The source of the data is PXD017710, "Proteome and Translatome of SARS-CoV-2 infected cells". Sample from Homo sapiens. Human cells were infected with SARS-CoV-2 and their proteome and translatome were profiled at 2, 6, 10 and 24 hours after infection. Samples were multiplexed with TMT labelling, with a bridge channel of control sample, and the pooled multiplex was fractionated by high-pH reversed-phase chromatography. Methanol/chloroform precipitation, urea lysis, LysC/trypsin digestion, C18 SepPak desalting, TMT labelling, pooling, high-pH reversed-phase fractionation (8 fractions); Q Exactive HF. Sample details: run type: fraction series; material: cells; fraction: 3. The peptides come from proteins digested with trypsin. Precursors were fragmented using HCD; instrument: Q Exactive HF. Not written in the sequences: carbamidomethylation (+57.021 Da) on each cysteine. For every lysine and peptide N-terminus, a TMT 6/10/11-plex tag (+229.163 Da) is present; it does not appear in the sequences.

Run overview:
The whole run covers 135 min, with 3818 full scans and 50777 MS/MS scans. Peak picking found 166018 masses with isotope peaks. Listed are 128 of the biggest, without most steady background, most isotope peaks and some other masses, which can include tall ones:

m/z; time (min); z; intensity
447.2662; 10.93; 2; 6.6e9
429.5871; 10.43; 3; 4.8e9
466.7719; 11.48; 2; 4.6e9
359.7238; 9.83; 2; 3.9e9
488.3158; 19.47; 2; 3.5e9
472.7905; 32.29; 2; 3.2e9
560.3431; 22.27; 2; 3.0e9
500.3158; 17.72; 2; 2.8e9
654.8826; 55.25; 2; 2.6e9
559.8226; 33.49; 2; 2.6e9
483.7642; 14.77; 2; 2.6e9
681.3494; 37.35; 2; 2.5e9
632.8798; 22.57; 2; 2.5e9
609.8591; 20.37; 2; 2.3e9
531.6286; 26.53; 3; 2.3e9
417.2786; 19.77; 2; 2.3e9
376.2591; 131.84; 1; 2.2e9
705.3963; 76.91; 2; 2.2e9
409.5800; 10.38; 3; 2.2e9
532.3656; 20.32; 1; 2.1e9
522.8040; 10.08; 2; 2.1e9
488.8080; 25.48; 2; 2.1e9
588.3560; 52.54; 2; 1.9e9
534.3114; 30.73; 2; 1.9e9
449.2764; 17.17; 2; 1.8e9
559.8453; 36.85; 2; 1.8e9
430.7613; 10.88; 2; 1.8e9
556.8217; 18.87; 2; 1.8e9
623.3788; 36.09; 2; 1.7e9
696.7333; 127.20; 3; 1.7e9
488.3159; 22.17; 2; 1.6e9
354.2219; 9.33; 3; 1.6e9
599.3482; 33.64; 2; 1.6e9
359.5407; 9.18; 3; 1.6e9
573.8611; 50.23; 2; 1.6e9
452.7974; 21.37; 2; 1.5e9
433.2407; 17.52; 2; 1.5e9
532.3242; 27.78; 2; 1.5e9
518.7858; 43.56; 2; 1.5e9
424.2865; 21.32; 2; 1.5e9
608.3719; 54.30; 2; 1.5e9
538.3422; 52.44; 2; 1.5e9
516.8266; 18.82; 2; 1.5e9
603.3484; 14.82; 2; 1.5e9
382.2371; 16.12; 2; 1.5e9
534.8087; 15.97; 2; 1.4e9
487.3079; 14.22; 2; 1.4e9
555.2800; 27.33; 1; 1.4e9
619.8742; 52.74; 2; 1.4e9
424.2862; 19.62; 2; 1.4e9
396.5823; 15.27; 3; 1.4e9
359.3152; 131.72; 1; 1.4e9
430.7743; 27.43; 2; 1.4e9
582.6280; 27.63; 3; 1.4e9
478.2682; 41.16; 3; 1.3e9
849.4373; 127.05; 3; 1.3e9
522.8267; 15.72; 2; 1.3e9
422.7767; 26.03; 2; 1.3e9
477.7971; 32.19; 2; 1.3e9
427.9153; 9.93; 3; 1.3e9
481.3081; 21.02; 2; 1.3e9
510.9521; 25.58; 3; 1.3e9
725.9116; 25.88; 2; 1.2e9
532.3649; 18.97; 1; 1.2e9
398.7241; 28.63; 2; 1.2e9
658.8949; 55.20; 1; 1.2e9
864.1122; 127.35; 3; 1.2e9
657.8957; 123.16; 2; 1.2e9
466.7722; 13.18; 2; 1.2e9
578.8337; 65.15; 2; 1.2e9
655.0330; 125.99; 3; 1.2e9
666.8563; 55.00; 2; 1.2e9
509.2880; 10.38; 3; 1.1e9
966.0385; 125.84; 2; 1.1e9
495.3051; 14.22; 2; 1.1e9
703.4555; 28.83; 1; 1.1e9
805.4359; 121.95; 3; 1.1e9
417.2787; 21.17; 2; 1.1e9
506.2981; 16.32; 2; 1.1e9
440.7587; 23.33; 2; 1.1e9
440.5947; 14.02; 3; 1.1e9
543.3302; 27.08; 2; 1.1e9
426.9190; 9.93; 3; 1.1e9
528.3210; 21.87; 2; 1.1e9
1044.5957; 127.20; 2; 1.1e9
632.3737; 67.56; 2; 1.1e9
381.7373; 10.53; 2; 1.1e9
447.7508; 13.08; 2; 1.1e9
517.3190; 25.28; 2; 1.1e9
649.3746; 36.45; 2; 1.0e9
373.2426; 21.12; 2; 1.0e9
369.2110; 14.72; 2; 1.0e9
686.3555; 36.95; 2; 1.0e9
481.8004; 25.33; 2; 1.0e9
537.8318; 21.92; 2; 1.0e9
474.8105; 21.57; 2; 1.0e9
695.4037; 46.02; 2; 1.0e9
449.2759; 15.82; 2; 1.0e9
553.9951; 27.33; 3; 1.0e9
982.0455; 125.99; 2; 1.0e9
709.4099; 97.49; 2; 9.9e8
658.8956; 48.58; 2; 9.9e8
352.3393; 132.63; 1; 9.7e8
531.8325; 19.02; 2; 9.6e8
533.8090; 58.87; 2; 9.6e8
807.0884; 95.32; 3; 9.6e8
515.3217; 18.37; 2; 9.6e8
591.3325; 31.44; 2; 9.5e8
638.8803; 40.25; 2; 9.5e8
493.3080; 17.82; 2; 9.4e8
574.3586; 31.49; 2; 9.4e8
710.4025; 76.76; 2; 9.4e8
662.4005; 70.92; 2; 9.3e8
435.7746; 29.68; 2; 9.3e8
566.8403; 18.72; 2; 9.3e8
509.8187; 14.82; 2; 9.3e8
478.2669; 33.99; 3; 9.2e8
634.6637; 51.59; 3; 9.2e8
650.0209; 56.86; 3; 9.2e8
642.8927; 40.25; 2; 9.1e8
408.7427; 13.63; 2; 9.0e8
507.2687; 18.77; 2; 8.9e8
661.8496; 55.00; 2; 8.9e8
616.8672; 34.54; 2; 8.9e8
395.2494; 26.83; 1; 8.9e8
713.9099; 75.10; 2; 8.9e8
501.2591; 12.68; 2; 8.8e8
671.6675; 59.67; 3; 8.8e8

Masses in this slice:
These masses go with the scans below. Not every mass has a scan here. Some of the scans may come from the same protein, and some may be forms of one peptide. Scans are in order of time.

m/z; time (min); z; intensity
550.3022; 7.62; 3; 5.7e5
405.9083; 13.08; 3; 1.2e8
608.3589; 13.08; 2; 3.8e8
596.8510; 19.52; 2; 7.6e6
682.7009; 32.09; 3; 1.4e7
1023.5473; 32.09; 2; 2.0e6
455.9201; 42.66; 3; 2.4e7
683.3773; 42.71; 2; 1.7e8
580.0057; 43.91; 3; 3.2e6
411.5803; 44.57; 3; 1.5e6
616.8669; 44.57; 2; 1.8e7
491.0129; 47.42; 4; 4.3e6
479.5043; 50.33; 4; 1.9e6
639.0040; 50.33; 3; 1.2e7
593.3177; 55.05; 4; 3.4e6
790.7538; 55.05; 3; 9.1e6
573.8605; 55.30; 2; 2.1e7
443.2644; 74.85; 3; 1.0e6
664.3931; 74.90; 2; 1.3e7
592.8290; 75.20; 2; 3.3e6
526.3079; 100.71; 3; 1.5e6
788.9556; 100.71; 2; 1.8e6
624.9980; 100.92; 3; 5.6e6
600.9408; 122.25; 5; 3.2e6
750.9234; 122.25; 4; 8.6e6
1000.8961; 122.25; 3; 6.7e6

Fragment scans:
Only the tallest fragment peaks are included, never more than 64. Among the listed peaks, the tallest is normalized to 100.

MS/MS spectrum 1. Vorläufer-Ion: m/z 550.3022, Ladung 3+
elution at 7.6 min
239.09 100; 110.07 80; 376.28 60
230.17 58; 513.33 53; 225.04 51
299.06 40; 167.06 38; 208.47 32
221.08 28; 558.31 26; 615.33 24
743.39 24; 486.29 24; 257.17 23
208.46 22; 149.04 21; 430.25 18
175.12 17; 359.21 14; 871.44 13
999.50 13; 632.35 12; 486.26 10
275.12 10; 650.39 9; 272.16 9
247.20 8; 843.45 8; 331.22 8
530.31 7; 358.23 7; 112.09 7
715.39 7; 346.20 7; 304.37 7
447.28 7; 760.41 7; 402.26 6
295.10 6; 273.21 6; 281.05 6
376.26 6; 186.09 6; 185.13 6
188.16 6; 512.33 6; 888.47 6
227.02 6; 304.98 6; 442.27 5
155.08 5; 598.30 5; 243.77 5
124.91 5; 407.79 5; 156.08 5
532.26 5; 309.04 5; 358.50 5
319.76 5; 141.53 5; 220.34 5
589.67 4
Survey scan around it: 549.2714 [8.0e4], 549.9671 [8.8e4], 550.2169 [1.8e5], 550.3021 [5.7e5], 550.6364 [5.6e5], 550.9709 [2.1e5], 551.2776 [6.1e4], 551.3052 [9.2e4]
Candidates, best first:
1. EAQGQQQHHK - 99%
From: Pseudouridylate synthase RPUSD4, mitochondrial (RPUSD4, Q96CM3)
Labelled peaks:
376.28: y(1)
513.33: y(2)
257.17: y(2)(2+)
650.39: y(3)
359.21: b(1)
430.25: b(2)
558.31: b(3)
615.33: b(4)
743.39: b(5)
871.44: b(6)
999.50: b(7)
598.30: b(4)-NH3
331.22: a(1)
402.26: a(2)
530.31: a(3)
715.39: a(5)
843.45: a(6)
110.07: imm. H
230.17: cleaved tag

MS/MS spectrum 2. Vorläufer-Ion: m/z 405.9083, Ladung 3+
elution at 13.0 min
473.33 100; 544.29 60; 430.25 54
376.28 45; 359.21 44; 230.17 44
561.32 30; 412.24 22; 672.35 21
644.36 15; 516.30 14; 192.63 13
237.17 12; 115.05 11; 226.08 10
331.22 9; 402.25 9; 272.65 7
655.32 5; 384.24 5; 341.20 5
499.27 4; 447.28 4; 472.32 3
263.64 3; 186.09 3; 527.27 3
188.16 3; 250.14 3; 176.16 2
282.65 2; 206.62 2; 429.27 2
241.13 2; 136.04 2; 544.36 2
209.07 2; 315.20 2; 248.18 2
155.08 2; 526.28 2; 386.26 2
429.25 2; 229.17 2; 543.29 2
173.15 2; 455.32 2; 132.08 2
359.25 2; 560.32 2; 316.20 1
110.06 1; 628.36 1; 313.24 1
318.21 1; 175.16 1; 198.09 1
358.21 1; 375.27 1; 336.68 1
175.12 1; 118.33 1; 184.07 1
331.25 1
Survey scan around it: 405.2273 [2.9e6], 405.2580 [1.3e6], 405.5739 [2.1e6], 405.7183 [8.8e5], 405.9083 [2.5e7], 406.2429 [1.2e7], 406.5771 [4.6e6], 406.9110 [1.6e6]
Candidates, best first:
1. EANQAPK - 99%
From: Leucine-rich repeat-containing protein 59 (LRRC59, Q96AG4)
Labelled peaks:
376.28: y(1)
473.33: y(2)
237.17: y(2)(2+)
544.36: y(3)
359.21: b(1)
430.25: b(2)
544.29: b(3)
672.35: b(4)
359.25: y(1)-NH3
455.32: y(2)-H2O
412.24: b(2)-H2O
526.28: b(3)-H2O
527.27: b(3)-NH3
655.32: b(4)-NH3
331.22: a(1)
402.25: a(2)
516.30: a(3)
644.36: a(4)
186.09: internal-AN
230.17: cleaved tag

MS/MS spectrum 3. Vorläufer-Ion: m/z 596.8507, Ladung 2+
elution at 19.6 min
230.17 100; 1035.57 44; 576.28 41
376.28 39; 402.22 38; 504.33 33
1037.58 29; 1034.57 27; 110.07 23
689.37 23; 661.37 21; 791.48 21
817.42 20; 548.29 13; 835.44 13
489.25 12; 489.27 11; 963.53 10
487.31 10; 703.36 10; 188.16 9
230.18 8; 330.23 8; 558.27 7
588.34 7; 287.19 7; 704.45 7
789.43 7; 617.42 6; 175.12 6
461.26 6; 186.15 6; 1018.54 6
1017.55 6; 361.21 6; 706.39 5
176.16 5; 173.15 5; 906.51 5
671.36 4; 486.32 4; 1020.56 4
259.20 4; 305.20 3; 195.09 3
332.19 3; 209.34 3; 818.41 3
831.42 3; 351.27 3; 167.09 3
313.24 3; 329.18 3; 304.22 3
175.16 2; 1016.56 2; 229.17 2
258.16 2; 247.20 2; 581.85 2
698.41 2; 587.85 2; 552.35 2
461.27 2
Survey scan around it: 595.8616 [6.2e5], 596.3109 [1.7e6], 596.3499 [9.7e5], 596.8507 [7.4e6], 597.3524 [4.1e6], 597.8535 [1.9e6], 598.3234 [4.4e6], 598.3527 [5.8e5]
Candidates, best first:
1. GDSSIQK - 99%
From: Tyrosine-protein phosphatase non-receptor type 2 (PTPN2, P17706)
Labelled peaks:
376.28: y(1)
504.33: y(2)
617.42: y(3)
704.45: y(4)
791.48: y(5)
906.51: y(6)
287.19: b(1)
402.22: b(2)
489.25: b(3)
576.28: b(4)
689.37: b(5)
817.42: b(6)
486.32: y(2)-H2O
487.31: y(2)-NH3
558.27: b(4)-H2O
671.36: b(5)-H2O
259.20: a(1)
461.26: a(3)
548.29: a(4)
661.37: a(5)
789.43: a(6)
587.85: precursor-H2O(2+)
588.34: precursor-NH3(2+)
329.18: internal-SIQ
230.17: cleaved tag

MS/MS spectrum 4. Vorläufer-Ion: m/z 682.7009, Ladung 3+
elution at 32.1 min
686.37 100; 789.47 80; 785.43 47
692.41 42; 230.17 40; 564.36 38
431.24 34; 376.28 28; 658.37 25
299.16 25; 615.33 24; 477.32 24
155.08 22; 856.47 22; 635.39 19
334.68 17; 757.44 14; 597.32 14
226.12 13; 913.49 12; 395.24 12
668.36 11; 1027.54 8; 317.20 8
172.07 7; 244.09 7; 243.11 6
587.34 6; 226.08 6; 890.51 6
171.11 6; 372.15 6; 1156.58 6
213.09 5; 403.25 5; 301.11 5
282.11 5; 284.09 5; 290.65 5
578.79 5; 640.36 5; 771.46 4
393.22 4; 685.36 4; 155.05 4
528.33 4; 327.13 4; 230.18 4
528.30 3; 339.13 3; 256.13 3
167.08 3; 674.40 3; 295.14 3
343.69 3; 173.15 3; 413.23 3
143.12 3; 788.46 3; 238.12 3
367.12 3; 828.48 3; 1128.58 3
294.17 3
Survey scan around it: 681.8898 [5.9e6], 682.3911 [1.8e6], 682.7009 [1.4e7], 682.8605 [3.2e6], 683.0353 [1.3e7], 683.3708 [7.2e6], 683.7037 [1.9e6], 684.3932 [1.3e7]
Candidates, best first:
1. SNPSAVAGNETPGASTK - 99%
From: Tight junction protein 2 (TJP2, Q9UDY2)
Labelled peaks:
376.28: y(1)
477.32: y(2)
564.36: y(3)
635.39: y(4)
692.41: y(5)
789.47: y(6)
395.24: y(6)(2+)
890.51: y(7)
317.20: b(1)
431.24: b(2)
528.30: b(3)
615.33: b(4)
686.37: b(5)
785.43: b(6)
856.47: b(7)
913.49: b(8)
1027.54: b(9)
1156.58: b(10)
674.40: y(5)-H2O
771.46: y(6)-H2O
413.23: b(2)-H2O
597.32: b(4)-H2O
668.36: b(5)-H2O
403.25: a(2)
587.34: a(4)
658.37: a(5)
757.44: a(6)
828.48: a(7)
1128.58: a(10)
143.12: internal-AV-CO
155.08: internal-PG
171.11: internal-AV
172.07: internal-GN
226.08: internal-NE-H2O
226.12: internal-PGA
238.12: internal-PSA-H2O
243.11: internal-AGN
244.09: internal-NE
256.13: internal-PSA
301.11: internal-GNE
372.15: internal-AGNE
230.17: cleaved tag

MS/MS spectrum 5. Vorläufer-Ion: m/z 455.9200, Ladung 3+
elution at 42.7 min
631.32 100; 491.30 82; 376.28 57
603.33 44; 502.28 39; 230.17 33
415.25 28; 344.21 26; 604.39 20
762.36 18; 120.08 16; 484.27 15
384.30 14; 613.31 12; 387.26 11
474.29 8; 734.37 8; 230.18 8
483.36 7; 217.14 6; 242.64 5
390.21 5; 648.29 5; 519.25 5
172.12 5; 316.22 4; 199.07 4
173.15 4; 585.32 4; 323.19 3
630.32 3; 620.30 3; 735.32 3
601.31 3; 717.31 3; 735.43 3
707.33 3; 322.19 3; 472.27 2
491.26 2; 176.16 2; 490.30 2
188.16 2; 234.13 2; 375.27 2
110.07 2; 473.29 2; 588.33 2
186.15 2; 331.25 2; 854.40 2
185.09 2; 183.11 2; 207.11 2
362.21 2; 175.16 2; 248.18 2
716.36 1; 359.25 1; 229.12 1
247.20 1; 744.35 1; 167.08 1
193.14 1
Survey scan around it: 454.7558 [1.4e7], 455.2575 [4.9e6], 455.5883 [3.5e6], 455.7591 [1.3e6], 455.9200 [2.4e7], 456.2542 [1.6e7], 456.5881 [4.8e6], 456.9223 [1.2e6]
Candidates, best first:
1. NASEMIDK - 99%
From: ATP synthase F(1) complex subunit gamma, mitochondrial (ATP5F1C, P36542)
Labelled peaks:
376.28: y(1)
491.30: y(2)
604.39: y(3)
735.43: y(4)
344.21: b(1)
415.25: b(2)
502.28: b(3)
631.32: b(4)
762.36: b(5)
359.25: y(1)-NH3
473.29: y(2)-H2O
484.27: b(3)-H2O
613.31: b(4)-H2O
744.35: b(5)-H2O
316.22: a(1)
387.26: a(2)
474.29: a(3)
603.33: a(4)
734.37: a(5)
229.12: internal-ID
230.17: cleaved tag

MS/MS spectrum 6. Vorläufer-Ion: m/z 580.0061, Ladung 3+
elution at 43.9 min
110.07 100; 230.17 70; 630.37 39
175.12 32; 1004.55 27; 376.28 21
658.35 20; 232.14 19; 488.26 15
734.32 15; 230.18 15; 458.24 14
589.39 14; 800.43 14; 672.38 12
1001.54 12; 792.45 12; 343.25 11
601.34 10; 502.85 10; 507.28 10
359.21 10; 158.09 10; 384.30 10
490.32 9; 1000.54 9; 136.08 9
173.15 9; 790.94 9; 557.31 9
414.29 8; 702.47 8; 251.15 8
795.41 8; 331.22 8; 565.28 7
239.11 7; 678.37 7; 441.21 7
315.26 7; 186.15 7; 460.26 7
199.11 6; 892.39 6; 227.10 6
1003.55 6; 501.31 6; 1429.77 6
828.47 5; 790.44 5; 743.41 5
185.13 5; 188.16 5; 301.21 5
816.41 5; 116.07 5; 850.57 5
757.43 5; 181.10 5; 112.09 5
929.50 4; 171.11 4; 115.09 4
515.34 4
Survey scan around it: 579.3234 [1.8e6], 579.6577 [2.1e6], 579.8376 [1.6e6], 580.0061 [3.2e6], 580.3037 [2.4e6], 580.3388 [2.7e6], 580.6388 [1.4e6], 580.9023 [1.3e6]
Candidates, best first:
1. EEMDASIKK - 90%
From: Spermatogenesis-associated serine-rich protein 2 (SPATS2, Q86XZ4)
Labelled peaks:
376.28: y(1)
502.85: y(5)(2+)
359.21: b(1)
488.26: b(2)
734.32: b(4)
892.39: b(6)
331.22: a(1)
460.26: a(2)
230.17: cleaved tag

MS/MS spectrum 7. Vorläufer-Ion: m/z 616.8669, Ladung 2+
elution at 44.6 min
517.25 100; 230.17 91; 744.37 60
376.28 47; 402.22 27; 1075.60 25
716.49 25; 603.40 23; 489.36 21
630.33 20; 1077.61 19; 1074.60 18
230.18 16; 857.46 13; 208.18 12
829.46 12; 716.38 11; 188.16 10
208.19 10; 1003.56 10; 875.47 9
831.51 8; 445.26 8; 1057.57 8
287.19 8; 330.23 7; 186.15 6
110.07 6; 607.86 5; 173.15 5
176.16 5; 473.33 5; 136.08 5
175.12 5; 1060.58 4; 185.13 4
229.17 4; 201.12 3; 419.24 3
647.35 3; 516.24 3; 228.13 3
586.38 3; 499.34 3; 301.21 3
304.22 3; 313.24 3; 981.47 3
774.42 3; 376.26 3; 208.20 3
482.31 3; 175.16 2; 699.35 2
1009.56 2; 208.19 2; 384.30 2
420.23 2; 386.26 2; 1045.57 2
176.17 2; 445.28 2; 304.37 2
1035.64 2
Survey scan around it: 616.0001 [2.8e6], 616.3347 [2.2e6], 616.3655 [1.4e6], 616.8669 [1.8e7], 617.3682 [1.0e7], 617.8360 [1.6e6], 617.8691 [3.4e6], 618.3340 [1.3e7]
Candidates, best first:
1. GDDINIK - 99%
From: Tyrosine-protein phosphatase non-receptor type 2 (PTPN2, P17706)
Labelled peaks:
376.28: y(1)
489.36: y(2)
603.40: y(3)
716.49: y(4)
831.51: y(5)
287.19: b(1)
402.22: b(2)
517.25: b(3)
630.33: b(4)
744.37: b(5)
857.46: b(6)
586.38: y(3)-NH3
716.38: a(5)
829.46: a(6)
607.86: precursor-H2O(2+)
228.13: internal-IN
230.17: cleaved tag

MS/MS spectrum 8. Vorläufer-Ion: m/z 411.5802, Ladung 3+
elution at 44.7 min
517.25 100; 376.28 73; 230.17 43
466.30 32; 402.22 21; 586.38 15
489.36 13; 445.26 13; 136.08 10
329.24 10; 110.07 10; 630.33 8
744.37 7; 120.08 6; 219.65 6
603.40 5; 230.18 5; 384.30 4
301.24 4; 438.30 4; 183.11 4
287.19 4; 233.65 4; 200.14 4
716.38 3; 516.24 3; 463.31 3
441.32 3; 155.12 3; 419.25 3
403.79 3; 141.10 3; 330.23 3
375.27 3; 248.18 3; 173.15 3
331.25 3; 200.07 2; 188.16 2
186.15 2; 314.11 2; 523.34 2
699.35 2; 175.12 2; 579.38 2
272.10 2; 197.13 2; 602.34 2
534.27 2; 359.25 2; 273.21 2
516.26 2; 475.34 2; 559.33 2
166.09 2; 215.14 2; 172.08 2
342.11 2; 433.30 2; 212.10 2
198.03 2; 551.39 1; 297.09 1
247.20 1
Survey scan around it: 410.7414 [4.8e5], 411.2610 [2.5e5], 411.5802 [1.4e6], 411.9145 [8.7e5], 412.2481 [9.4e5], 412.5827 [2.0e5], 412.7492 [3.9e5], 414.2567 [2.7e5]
The same neutral mass as scan 7, in a different charge state and at about the same time. Recurring here: scan 7's b(1), b(2), b(3), b(4), b(5), y(1), y(2) and y(3).
Candidates, best first:
1. GDDINIK - 99%
From: Tyrosine-protein phosphatase non-receptor type 2 (PTPN2, P17706)
Labelled peaks:
376.28: y(1)
489.36: y(2)
603.40: y(3)
287.19: b(1)
402.22: b(2)
517.25: b(3)
630.33: b(4)
744.37: b(5)
359.25: y(1)-NH3
586.38: y(3)-NH3
602.34: a(4)
716.38: a(5)
230.17: cleaved tag

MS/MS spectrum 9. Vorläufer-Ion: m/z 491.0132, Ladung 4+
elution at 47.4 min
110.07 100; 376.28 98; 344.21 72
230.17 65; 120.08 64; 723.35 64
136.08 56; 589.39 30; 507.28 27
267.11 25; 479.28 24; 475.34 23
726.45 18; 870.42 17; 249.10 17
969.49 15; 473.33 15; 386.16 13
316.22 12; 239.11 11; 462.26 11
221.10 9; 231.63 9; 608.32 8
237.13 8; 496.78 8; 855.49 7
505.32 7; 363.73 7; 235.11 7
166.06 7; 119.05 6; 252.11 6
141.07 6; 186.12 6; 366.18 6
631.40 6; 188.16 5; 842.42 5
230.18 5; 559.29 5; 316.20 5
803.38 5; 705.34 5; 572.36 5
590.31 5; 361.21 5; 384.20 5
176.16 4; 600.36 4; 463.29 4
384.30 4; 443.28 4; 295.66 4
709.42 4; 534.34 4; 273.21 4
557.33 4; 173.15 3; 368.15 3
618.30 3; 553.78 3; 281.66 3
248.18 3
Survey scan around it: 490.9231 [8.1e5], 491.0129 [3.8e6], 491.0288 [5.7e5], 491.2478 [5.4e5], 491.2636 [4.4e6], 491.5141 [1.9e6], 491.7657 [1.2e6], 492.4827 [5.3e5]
Candidates, best first:
1. NYTDFVHEHNVK - 99%
From: Isoform 2 of Band 4.1-like protein 5 (EPB41L5, Q9HCM4-2)
Labelled peaks:
376.28: y(1)
475.34: y(2)
589.39: y(3)
726.45: y(4)
363.73: y(4)(2+)
855.49: y(5)
496.78: y(6)(2+)
344.21: b(1)
507.28: b(2)
608.32: b(3)
723.35: b(4)
870.42: b(5)
969.49: b(6)
553.78: b(7)(2+)
618.30: b(8)(2+)
572.36: y(3)-NH3
709.42: y(4)-NH3
590.31: b(3)-H2O
705.34: b(4)-H2O
316.22: a(1)
479.28: a(2)
842.42: a(5)
237.13: internal-VH
239.11: internal-HE-CO
249.10: internal-HE-H2O
252.11: internal-HN
267.11: internal-HE
366.18: internal-VHE
384.20: internal-FVH
110.07: imm. H
120.08: imm. F
136.08: imm. Y
230.17: cleaved tag

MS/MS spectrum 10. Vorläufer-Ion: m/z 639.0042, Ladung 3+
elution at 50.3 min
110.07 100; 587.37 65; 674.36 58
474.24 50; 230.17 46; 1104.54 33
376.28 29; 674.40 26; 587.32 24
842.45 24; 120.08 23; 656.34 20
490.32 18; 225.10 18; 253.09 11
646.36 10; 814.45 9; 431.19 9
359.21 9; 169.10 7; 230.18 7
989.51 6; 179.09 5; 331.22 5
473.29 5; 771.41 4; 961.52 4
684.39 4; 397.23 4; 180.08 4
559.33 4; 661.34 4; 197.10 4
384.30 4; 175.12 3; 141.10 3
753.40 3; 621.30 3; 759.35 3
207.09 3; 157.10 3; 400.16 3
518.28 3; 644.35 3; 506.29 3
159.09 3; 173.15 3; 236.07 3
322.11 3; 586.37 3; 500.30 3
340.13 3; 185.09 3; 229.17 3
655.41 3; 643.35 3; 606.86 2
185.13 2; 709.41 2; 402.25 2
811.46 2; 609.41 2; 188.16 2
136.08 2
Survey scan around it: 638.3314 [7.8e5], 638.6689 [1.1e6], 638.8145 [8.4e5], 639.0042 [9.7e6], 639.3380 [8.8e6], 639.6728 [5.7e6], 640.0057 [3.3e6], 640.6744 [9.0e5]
Candidates, best first:
1. EDLSPAFDHSPNK - 99%
From: Tyrosine-protein phosphatase non-receptor type 2 (PTPN2, P17706)
Labelled peaks:
376.28: y(1)
490.32: y(2)
587.37: y(3)
674.40: y(4)
811.46: y(5)
359.21: b(1)
474.24: b(2)
587.32: b(3)
674.36: b(4)
771.41: b(5)
842.45: b(6)
989.51: b(7)
1104.54: b(8)
621.30: b(9)(2+)
473.29: y(2)-NH3
397.23: y(5)-H2O(2+)
656.34: b(4)-H2O
753.40: b(5)-H2O
331.22: a(1)
559.33: a(3)
646.36: a(4)
814.45: a(6)
961.52: a(7)
141.10: internal-PA-CO
157.10: internal-SP-CO
169.10: internal-PA
185.09: internal-SP
197.10: internal-HS-CO
207.09: internal-HS-H2O
225.10: internal-HS
253.09: internal-DH
322.11: internal-DHS-H2O
340.13: internal-DHS
400.16: internal-FDH
431.19: internal-PAFD
110.07: imm. H
120.08: imm. F
230.17: cleaved tag

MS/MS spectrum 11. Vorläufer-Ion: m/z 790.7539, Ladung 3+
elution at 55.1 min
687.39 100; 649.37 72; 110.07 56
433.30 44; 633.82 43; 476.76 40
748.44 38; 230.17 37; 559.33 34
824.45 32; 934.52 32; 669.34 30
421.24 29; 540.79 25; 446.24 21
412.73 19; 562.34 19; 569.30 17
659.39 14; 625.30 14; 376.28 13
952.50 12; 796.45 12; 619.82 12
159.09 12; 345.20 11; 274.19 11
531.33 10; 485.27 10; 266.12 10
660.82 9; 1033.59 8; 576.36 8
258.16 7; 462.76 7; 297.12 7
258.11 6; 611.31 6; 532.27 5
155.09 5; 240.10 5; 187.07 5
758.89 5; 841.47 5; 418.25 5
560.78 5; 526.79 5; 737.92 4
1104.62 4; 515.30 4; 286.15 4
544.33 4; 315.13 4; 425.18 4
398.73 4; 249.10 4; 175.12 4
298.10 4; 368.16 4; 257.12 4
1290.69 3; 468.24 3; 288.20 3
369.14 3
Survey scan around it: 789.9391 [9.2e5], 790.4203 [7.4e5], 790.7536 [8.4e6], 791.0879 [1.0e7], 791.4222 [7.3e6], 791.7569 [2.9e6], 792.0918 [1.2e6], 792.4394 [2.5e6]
Candidates, best first:
1. DTIQHQQGEAVWVSEGK - 99%
From: Tight junction protein 2 (TJP2, Q9UDY2)
Labelled peaks:
376.28: y(1)
433.30: y(2)
562.34: y(3)
649.37: y(4)
748.44: y(5)
934.52: y(6)
1033.59: y(7)
1104.62: y(8)
1290.69: y(10)
345.20: b(1)
446.24: b(2)
559.33: b(3)
687.39: b(4)
824.45: b(5)
412.73: b(5)(2+)
952.50: b(6)
476.76: b(6)(2+)
540.79: b(7)(2+)
569.30: b(8)(2+)
633.82: b(9)(2+)
669.34: b(10)(2+)
544.33: y(3)-H2O
468.24: b(6)-NH3(2+)
532.27: b(7)-NH3(2+)
560.78: b(8)-NH3(2+)
625.30: b(9)-NH3(2+)
660.82: b(10)-NH3(2+)
418.25: a(2)
531.33: a(3)
659.39: a(4)
796.45: a(5)
187.07: internal-GE
240.10: internal-GEA-H2O
257.12: internal-QQ
258.11: internal-GEA
258.16: internal-VW-CO
266.12: internal-QH
286.15: internal-VW
297.12: internal-QGE-H2O
315.13: internal-QGE
110.07: imm. H
159.09: imm. W
230.17: cleaved tag

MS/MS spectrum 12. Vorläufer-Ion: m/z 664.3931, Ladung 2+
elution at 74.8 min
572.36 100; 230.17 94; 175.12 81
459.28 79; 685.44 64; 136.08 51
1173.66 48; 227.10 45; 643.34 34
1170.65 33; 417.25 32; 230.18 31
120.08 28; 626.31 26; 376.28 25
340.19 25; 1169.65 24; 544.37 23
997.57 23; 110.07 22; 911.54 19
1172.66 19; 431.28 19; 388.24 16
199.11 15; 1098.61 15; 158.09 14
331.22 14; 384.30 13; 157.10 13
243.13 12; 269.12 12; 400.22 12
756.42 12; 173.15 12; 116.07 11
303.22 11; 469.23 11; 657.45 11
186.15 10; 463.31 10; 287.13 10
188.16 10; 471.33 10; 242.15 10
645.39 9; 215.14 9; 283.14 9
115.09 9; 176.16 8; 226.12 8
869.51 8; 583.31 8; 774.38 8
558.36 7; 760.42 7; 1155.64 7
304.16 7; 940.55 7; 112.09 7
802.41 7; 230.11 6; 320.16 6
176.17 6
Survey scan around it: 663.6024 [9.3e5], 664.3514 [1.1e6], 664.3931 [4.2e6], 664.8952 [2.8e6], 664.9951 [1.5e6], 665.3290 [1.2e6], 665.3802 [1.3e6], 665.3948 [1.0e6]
Candidates, best first:
1. TGAIIPELER - 99%
From: 5'-nucleotidase domain-containing protein 2 (NT5DC2, Q9H857)
Labelled peaks:
175.12: y(1)
304.16: y(2)
417.25: y(3)
643.34: y(5)
756.42: y(6)
869.51: y(7)
940.55: y(8)
997.57: y(9)
331.22: b(1)
388.24: b(2)
459.28: b(3)
572.36: b(4)
685.44: b(5)
911.54: b(7)
158.09: y(1)-NH3
287.13: y(2)-NH3
400.22: y(3)-NH3
626.31: y(5)-NH3
303.22: a(1)
431.28: a(3)
544.37: a(4)
657.45: a(5)
199.11: internal-PE-CO
215.14: internal-EL-CO
227.10: internal-PE
242.15: internal-GAI
243.13: internal-EL
340.19: internal-IPE
469.23: internal-PELE
112.09: imm. R-NH3
230.17: cleaved tag

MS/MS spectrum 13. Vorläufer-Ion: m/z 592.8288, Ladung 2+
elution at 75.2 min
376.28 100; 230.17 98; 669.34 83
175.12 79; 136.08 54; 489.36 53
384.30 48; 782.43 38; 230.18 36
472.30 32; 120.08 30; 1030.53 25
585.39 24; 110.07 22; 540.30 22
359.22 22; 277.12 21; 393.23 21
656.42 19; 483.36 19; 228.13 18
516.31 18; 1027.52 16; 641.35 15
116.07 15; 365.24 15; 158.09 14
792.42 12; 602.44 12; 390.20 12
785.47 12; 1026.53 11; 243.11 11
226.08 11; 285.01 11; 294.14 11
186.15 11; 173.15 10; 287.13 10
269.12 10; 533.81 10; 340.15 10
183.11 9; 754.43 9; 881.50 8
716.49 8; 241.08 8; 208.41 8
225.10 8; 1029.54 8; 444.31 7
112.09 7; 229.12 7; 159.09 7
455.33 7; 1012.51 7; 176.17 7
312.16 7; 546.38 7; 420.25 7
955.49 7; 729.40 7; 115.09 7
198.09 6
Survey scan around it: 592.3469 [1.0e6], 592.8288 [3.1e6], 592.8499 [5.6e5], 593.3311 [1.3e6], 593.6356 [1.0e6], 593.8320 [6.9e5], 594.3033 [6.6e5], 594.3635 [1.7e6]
Candidates, best first:
1. YFELVER - 95%
From: Tuberin (TSC2, P49815)
Labelled peaks:
175.12: y(1)
516.31: y(4)
792.42: y(6)
393.23: b(1)
540.30: b(2)
669.34: b(3)
782.43: b(4)
881.50: b(5)
158.09: y(1)-NH3
287.13: y(2)-NH3
365.24: a(1)
641.35: a(3)
754.43: a(4)
390.20: internal-FEL
112.09: imm. R-NH3
120.08: imm. F
136.08: imm. Y
230.17: cleaved tag

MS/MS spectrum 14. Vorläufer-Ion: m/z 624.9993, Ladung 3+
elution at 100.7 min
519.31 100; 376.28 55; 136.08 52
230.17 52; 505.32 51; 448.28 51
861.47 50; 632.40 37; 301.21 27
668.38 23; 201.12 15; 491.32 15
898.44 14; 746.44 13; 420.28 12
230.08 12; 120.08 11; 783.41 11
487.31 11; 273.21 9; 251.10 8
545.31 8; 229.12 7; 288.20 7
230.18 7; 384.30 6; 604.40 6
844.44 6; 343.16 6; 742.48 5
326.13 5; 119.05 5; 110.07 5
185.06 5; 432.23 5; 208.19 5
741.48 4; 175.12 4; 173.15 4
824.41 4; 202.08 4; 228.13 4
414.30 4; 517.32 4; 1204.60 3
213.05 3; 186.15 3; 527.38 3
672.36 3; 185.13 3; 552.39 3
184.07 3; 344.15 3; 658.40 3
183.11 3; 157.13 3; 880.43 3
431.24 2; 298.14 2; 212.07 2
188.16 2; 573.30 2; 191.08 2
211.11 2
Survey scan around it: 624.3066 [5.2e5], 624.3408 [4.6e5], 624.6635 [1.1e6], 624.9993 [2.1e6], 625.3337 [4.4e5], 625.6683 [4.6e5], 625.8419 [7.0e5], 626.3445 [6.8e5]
Candidates, best first: unknown

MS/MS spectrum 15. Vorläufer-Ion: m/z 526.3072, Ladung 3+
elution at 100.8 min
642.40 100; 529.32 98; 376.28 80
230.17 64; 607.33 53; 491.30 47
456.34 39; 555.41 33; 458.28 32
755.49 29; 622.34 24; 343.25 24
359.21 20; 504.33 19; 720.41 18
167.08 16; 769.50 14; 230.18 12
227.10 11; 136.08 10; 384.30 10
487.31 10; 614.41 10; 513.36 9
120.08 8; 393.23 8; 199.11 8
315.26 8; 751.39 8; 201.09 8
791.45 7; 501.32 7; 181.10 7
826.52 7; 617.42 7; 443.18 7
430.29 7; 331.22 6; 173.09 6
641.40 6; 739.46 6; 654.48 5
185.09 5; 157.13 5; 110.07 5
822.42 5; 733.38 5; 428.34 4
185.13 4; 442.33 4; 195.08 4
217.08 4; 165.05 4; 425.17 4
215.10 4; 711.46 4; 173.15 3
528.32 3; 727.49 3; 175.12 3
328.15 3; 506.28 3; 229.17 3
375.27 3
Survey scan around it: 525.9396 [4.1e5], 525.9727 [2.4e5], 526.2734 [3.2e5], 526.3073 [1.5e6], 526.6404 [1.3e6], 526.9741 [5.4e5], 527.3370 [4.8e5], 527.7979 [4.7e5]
Candidates, best first:
1. EVALLAEMDK - 99%
From: Spermatogenesis-associated serine-rich protein 2 (SPATS2, Q86XZ4)
Labelled peaks:
376.28: y(1)
491.30: y(2)
622.34: y(3)
751.39: y(4)
822.42: y(5)
359.21: b(1)
458.28: b(2)
529.32: b(3)
642.40: b(4)
755.49: b(5)
826.52: b(6)
733.38: y(4)-H2O
331.22: a(1)
430.29: a(2)
501.32: a(3)
614.41: a(4)
727.49: a(5)
157.13: internal-AL-CO
173.09: internal-AE-CO
185.13: internal-AL
201.09: internal-AE
230.17: cleaved tag

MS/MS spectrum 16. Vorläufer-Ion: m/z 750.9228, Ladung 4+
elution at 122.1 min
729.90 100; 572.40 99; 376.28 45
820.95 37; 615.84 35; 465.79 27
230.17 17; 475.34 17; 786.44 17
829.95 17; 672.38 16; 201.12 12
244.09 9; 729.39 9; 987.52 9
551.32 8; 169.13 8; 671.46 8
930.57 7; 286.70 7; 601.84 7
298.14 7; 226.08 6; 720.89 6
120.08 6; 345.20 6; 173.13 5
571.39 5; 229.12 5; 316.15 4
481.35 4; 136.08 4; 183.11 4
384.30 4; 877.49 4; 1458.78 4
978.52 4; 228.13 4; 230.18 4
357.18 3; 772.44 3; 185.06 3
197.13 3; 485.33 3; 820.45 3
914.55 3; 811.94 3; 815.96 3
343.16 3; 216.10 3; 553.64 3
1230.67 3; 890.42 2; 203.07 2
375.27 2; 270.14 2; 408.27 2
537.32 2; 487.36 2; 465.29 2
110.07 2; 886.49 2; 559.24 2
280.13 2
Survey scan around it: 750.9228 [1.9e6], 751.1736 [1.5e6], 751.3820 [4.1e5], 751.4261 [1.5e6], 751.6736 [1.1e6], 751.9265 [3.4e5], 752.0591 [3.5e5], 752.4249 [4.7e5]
Candidates, best first:
1. DKLDGNELDLSLSDLNEVPVK - 99%
From: Leucine-rich repeat-containing protein 59 (LRRC59, Q96AG4)
Labelled peaks:
376.28: y(1)
475.34: y(2)
572.40: y(3)
286.70: y(3)(2+)
671.46: y(4)
914.55: y(6)
345.20: b(1)
408.27: b(3)(2+)
930.57: b(4)
465.79: b(4)(2+)
551.32: b(6)(2+)
1230.67: b(7)
615.84: b(7)(2+)
672.38: b(8)(2+)
1458.78: b(9)
729.90: b(9)(2+)
786.44: b(10)(2+)
829.95: b(11)(2+)
886.49: b(12)(2+)
987.52: b(14)(2+)
720.89: b(9)-H2O(2+)
820.95: b(11)-H2O(2+)
877.49: b(12)-H2O(2+)
978.52: b(14)-H2O(2+)
169.13: internal-VP-CO
173.13: internal-LS-CO
183.11: internal-LS-H2O
185.06: internal-SD-H2O
197.13: internal-VP
201.12: internal-LS
203.07: internal-SD
216.10: internal-NE-CO
226.08: internal-NE-H2O
228.13: internal-LN
229.12: internal-LD
244.09: internal-NE
298.14: internal-DLS-H2O
316.15: internal-DLS
343.16: internal-DLN
357.18: internal-NEL
230.17: cleaved tag

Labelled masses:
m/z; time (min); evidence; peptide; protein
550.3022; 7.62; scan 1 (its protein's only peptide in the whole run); EAQGQQQHHK; RPUSD4 (rests on one peptide)
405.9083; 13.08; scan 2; EANQAPK; LRRC59
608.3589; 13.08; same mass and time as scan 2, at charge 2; EANQAPK; LRRC59
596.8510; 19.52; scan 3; GDSSIQK; PTPN2
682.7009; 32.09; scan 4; SNPSAVAGNETPGASTK; TJP2
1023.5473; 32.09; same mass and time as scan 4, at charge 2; SNPSAVAGNETPGASTK; TJP2
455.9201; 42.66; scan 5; NASEMIDK; ATP5F1C
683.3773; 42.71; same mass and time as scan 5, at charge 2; NASEMIDK; ATP5F1C
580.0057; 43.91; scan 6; EEMDASIKK; SPATS2
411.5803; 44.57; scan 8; GDDINIK; PTPN2
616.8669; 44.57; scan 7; GDDINIK; PTPN2
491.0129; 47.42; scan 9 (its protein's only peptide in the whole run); NYTDFVHEHNVK; EPB41L5 (rests on one peptide)
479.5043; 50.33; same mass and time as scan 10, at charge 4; EDLSPAFDHSPNK; PTPN2
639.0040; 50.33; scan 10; EDLSPAFDHSPNK; PTPN2
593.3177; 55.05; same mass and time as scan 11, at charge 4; DTIQHQQGEAVWVSEGK; TJP2
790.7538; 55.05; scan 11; DTIQHQQGEAVWVSEGK; TJP2
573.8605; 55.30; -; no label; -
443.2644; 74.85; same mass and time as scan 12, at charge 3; TGAIIPELER; NT5DC2
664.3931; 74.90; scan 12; TGAIIPELER; NT5DC2
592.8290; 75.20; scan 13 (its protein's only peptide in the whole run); YFELVER; TSC2 (rests on one peptide)
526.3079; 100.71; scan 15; EVALLAEMDK; SPATS2
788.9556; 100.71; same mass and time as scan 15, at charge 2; EVALLAEMDK; SPATS2
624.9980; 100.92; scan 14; no label; -
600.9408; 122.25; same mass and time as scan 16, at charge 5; DKLDGNELDLSLSDLNEVPVK; LRRC59
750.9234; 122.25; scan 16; DKLDGNELDLSLSDLNEVPVK; LRRC59
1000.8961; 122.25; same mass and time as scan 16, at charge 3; DKLDGNELDLSLSDLNEVPVK; LRRC59

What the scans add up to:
- Scans 2 and 16: 2 peptides of Leucine-rich repeat-containing protein 59 (LRRC59, Q96AG4). These scans cover residues 13-33 and 220-226 of its 307 residues.
- Scans 3, 7, 8 and 10: 3 peptides of Tyrosine-protein phosphatase non-receptor type 2 (PTPN2, P17706). These scans cover residues 239-245, 281-287 and 295-307 of its 415 residues.
- Scans 4 and 11: 2 peptides of Tight junction protein 2 (TJP2, Q9UDY2). These scans cover residues 873-889 and 1017-1033 of its 1190 residues.
- Scans 6 and 15: 2 peptides of Spermatogenesis-associated serine-rich protein 2 (SPATS2, Q86XZ4). These scans cover residues 261-269 and 285-294 of its 545 residues.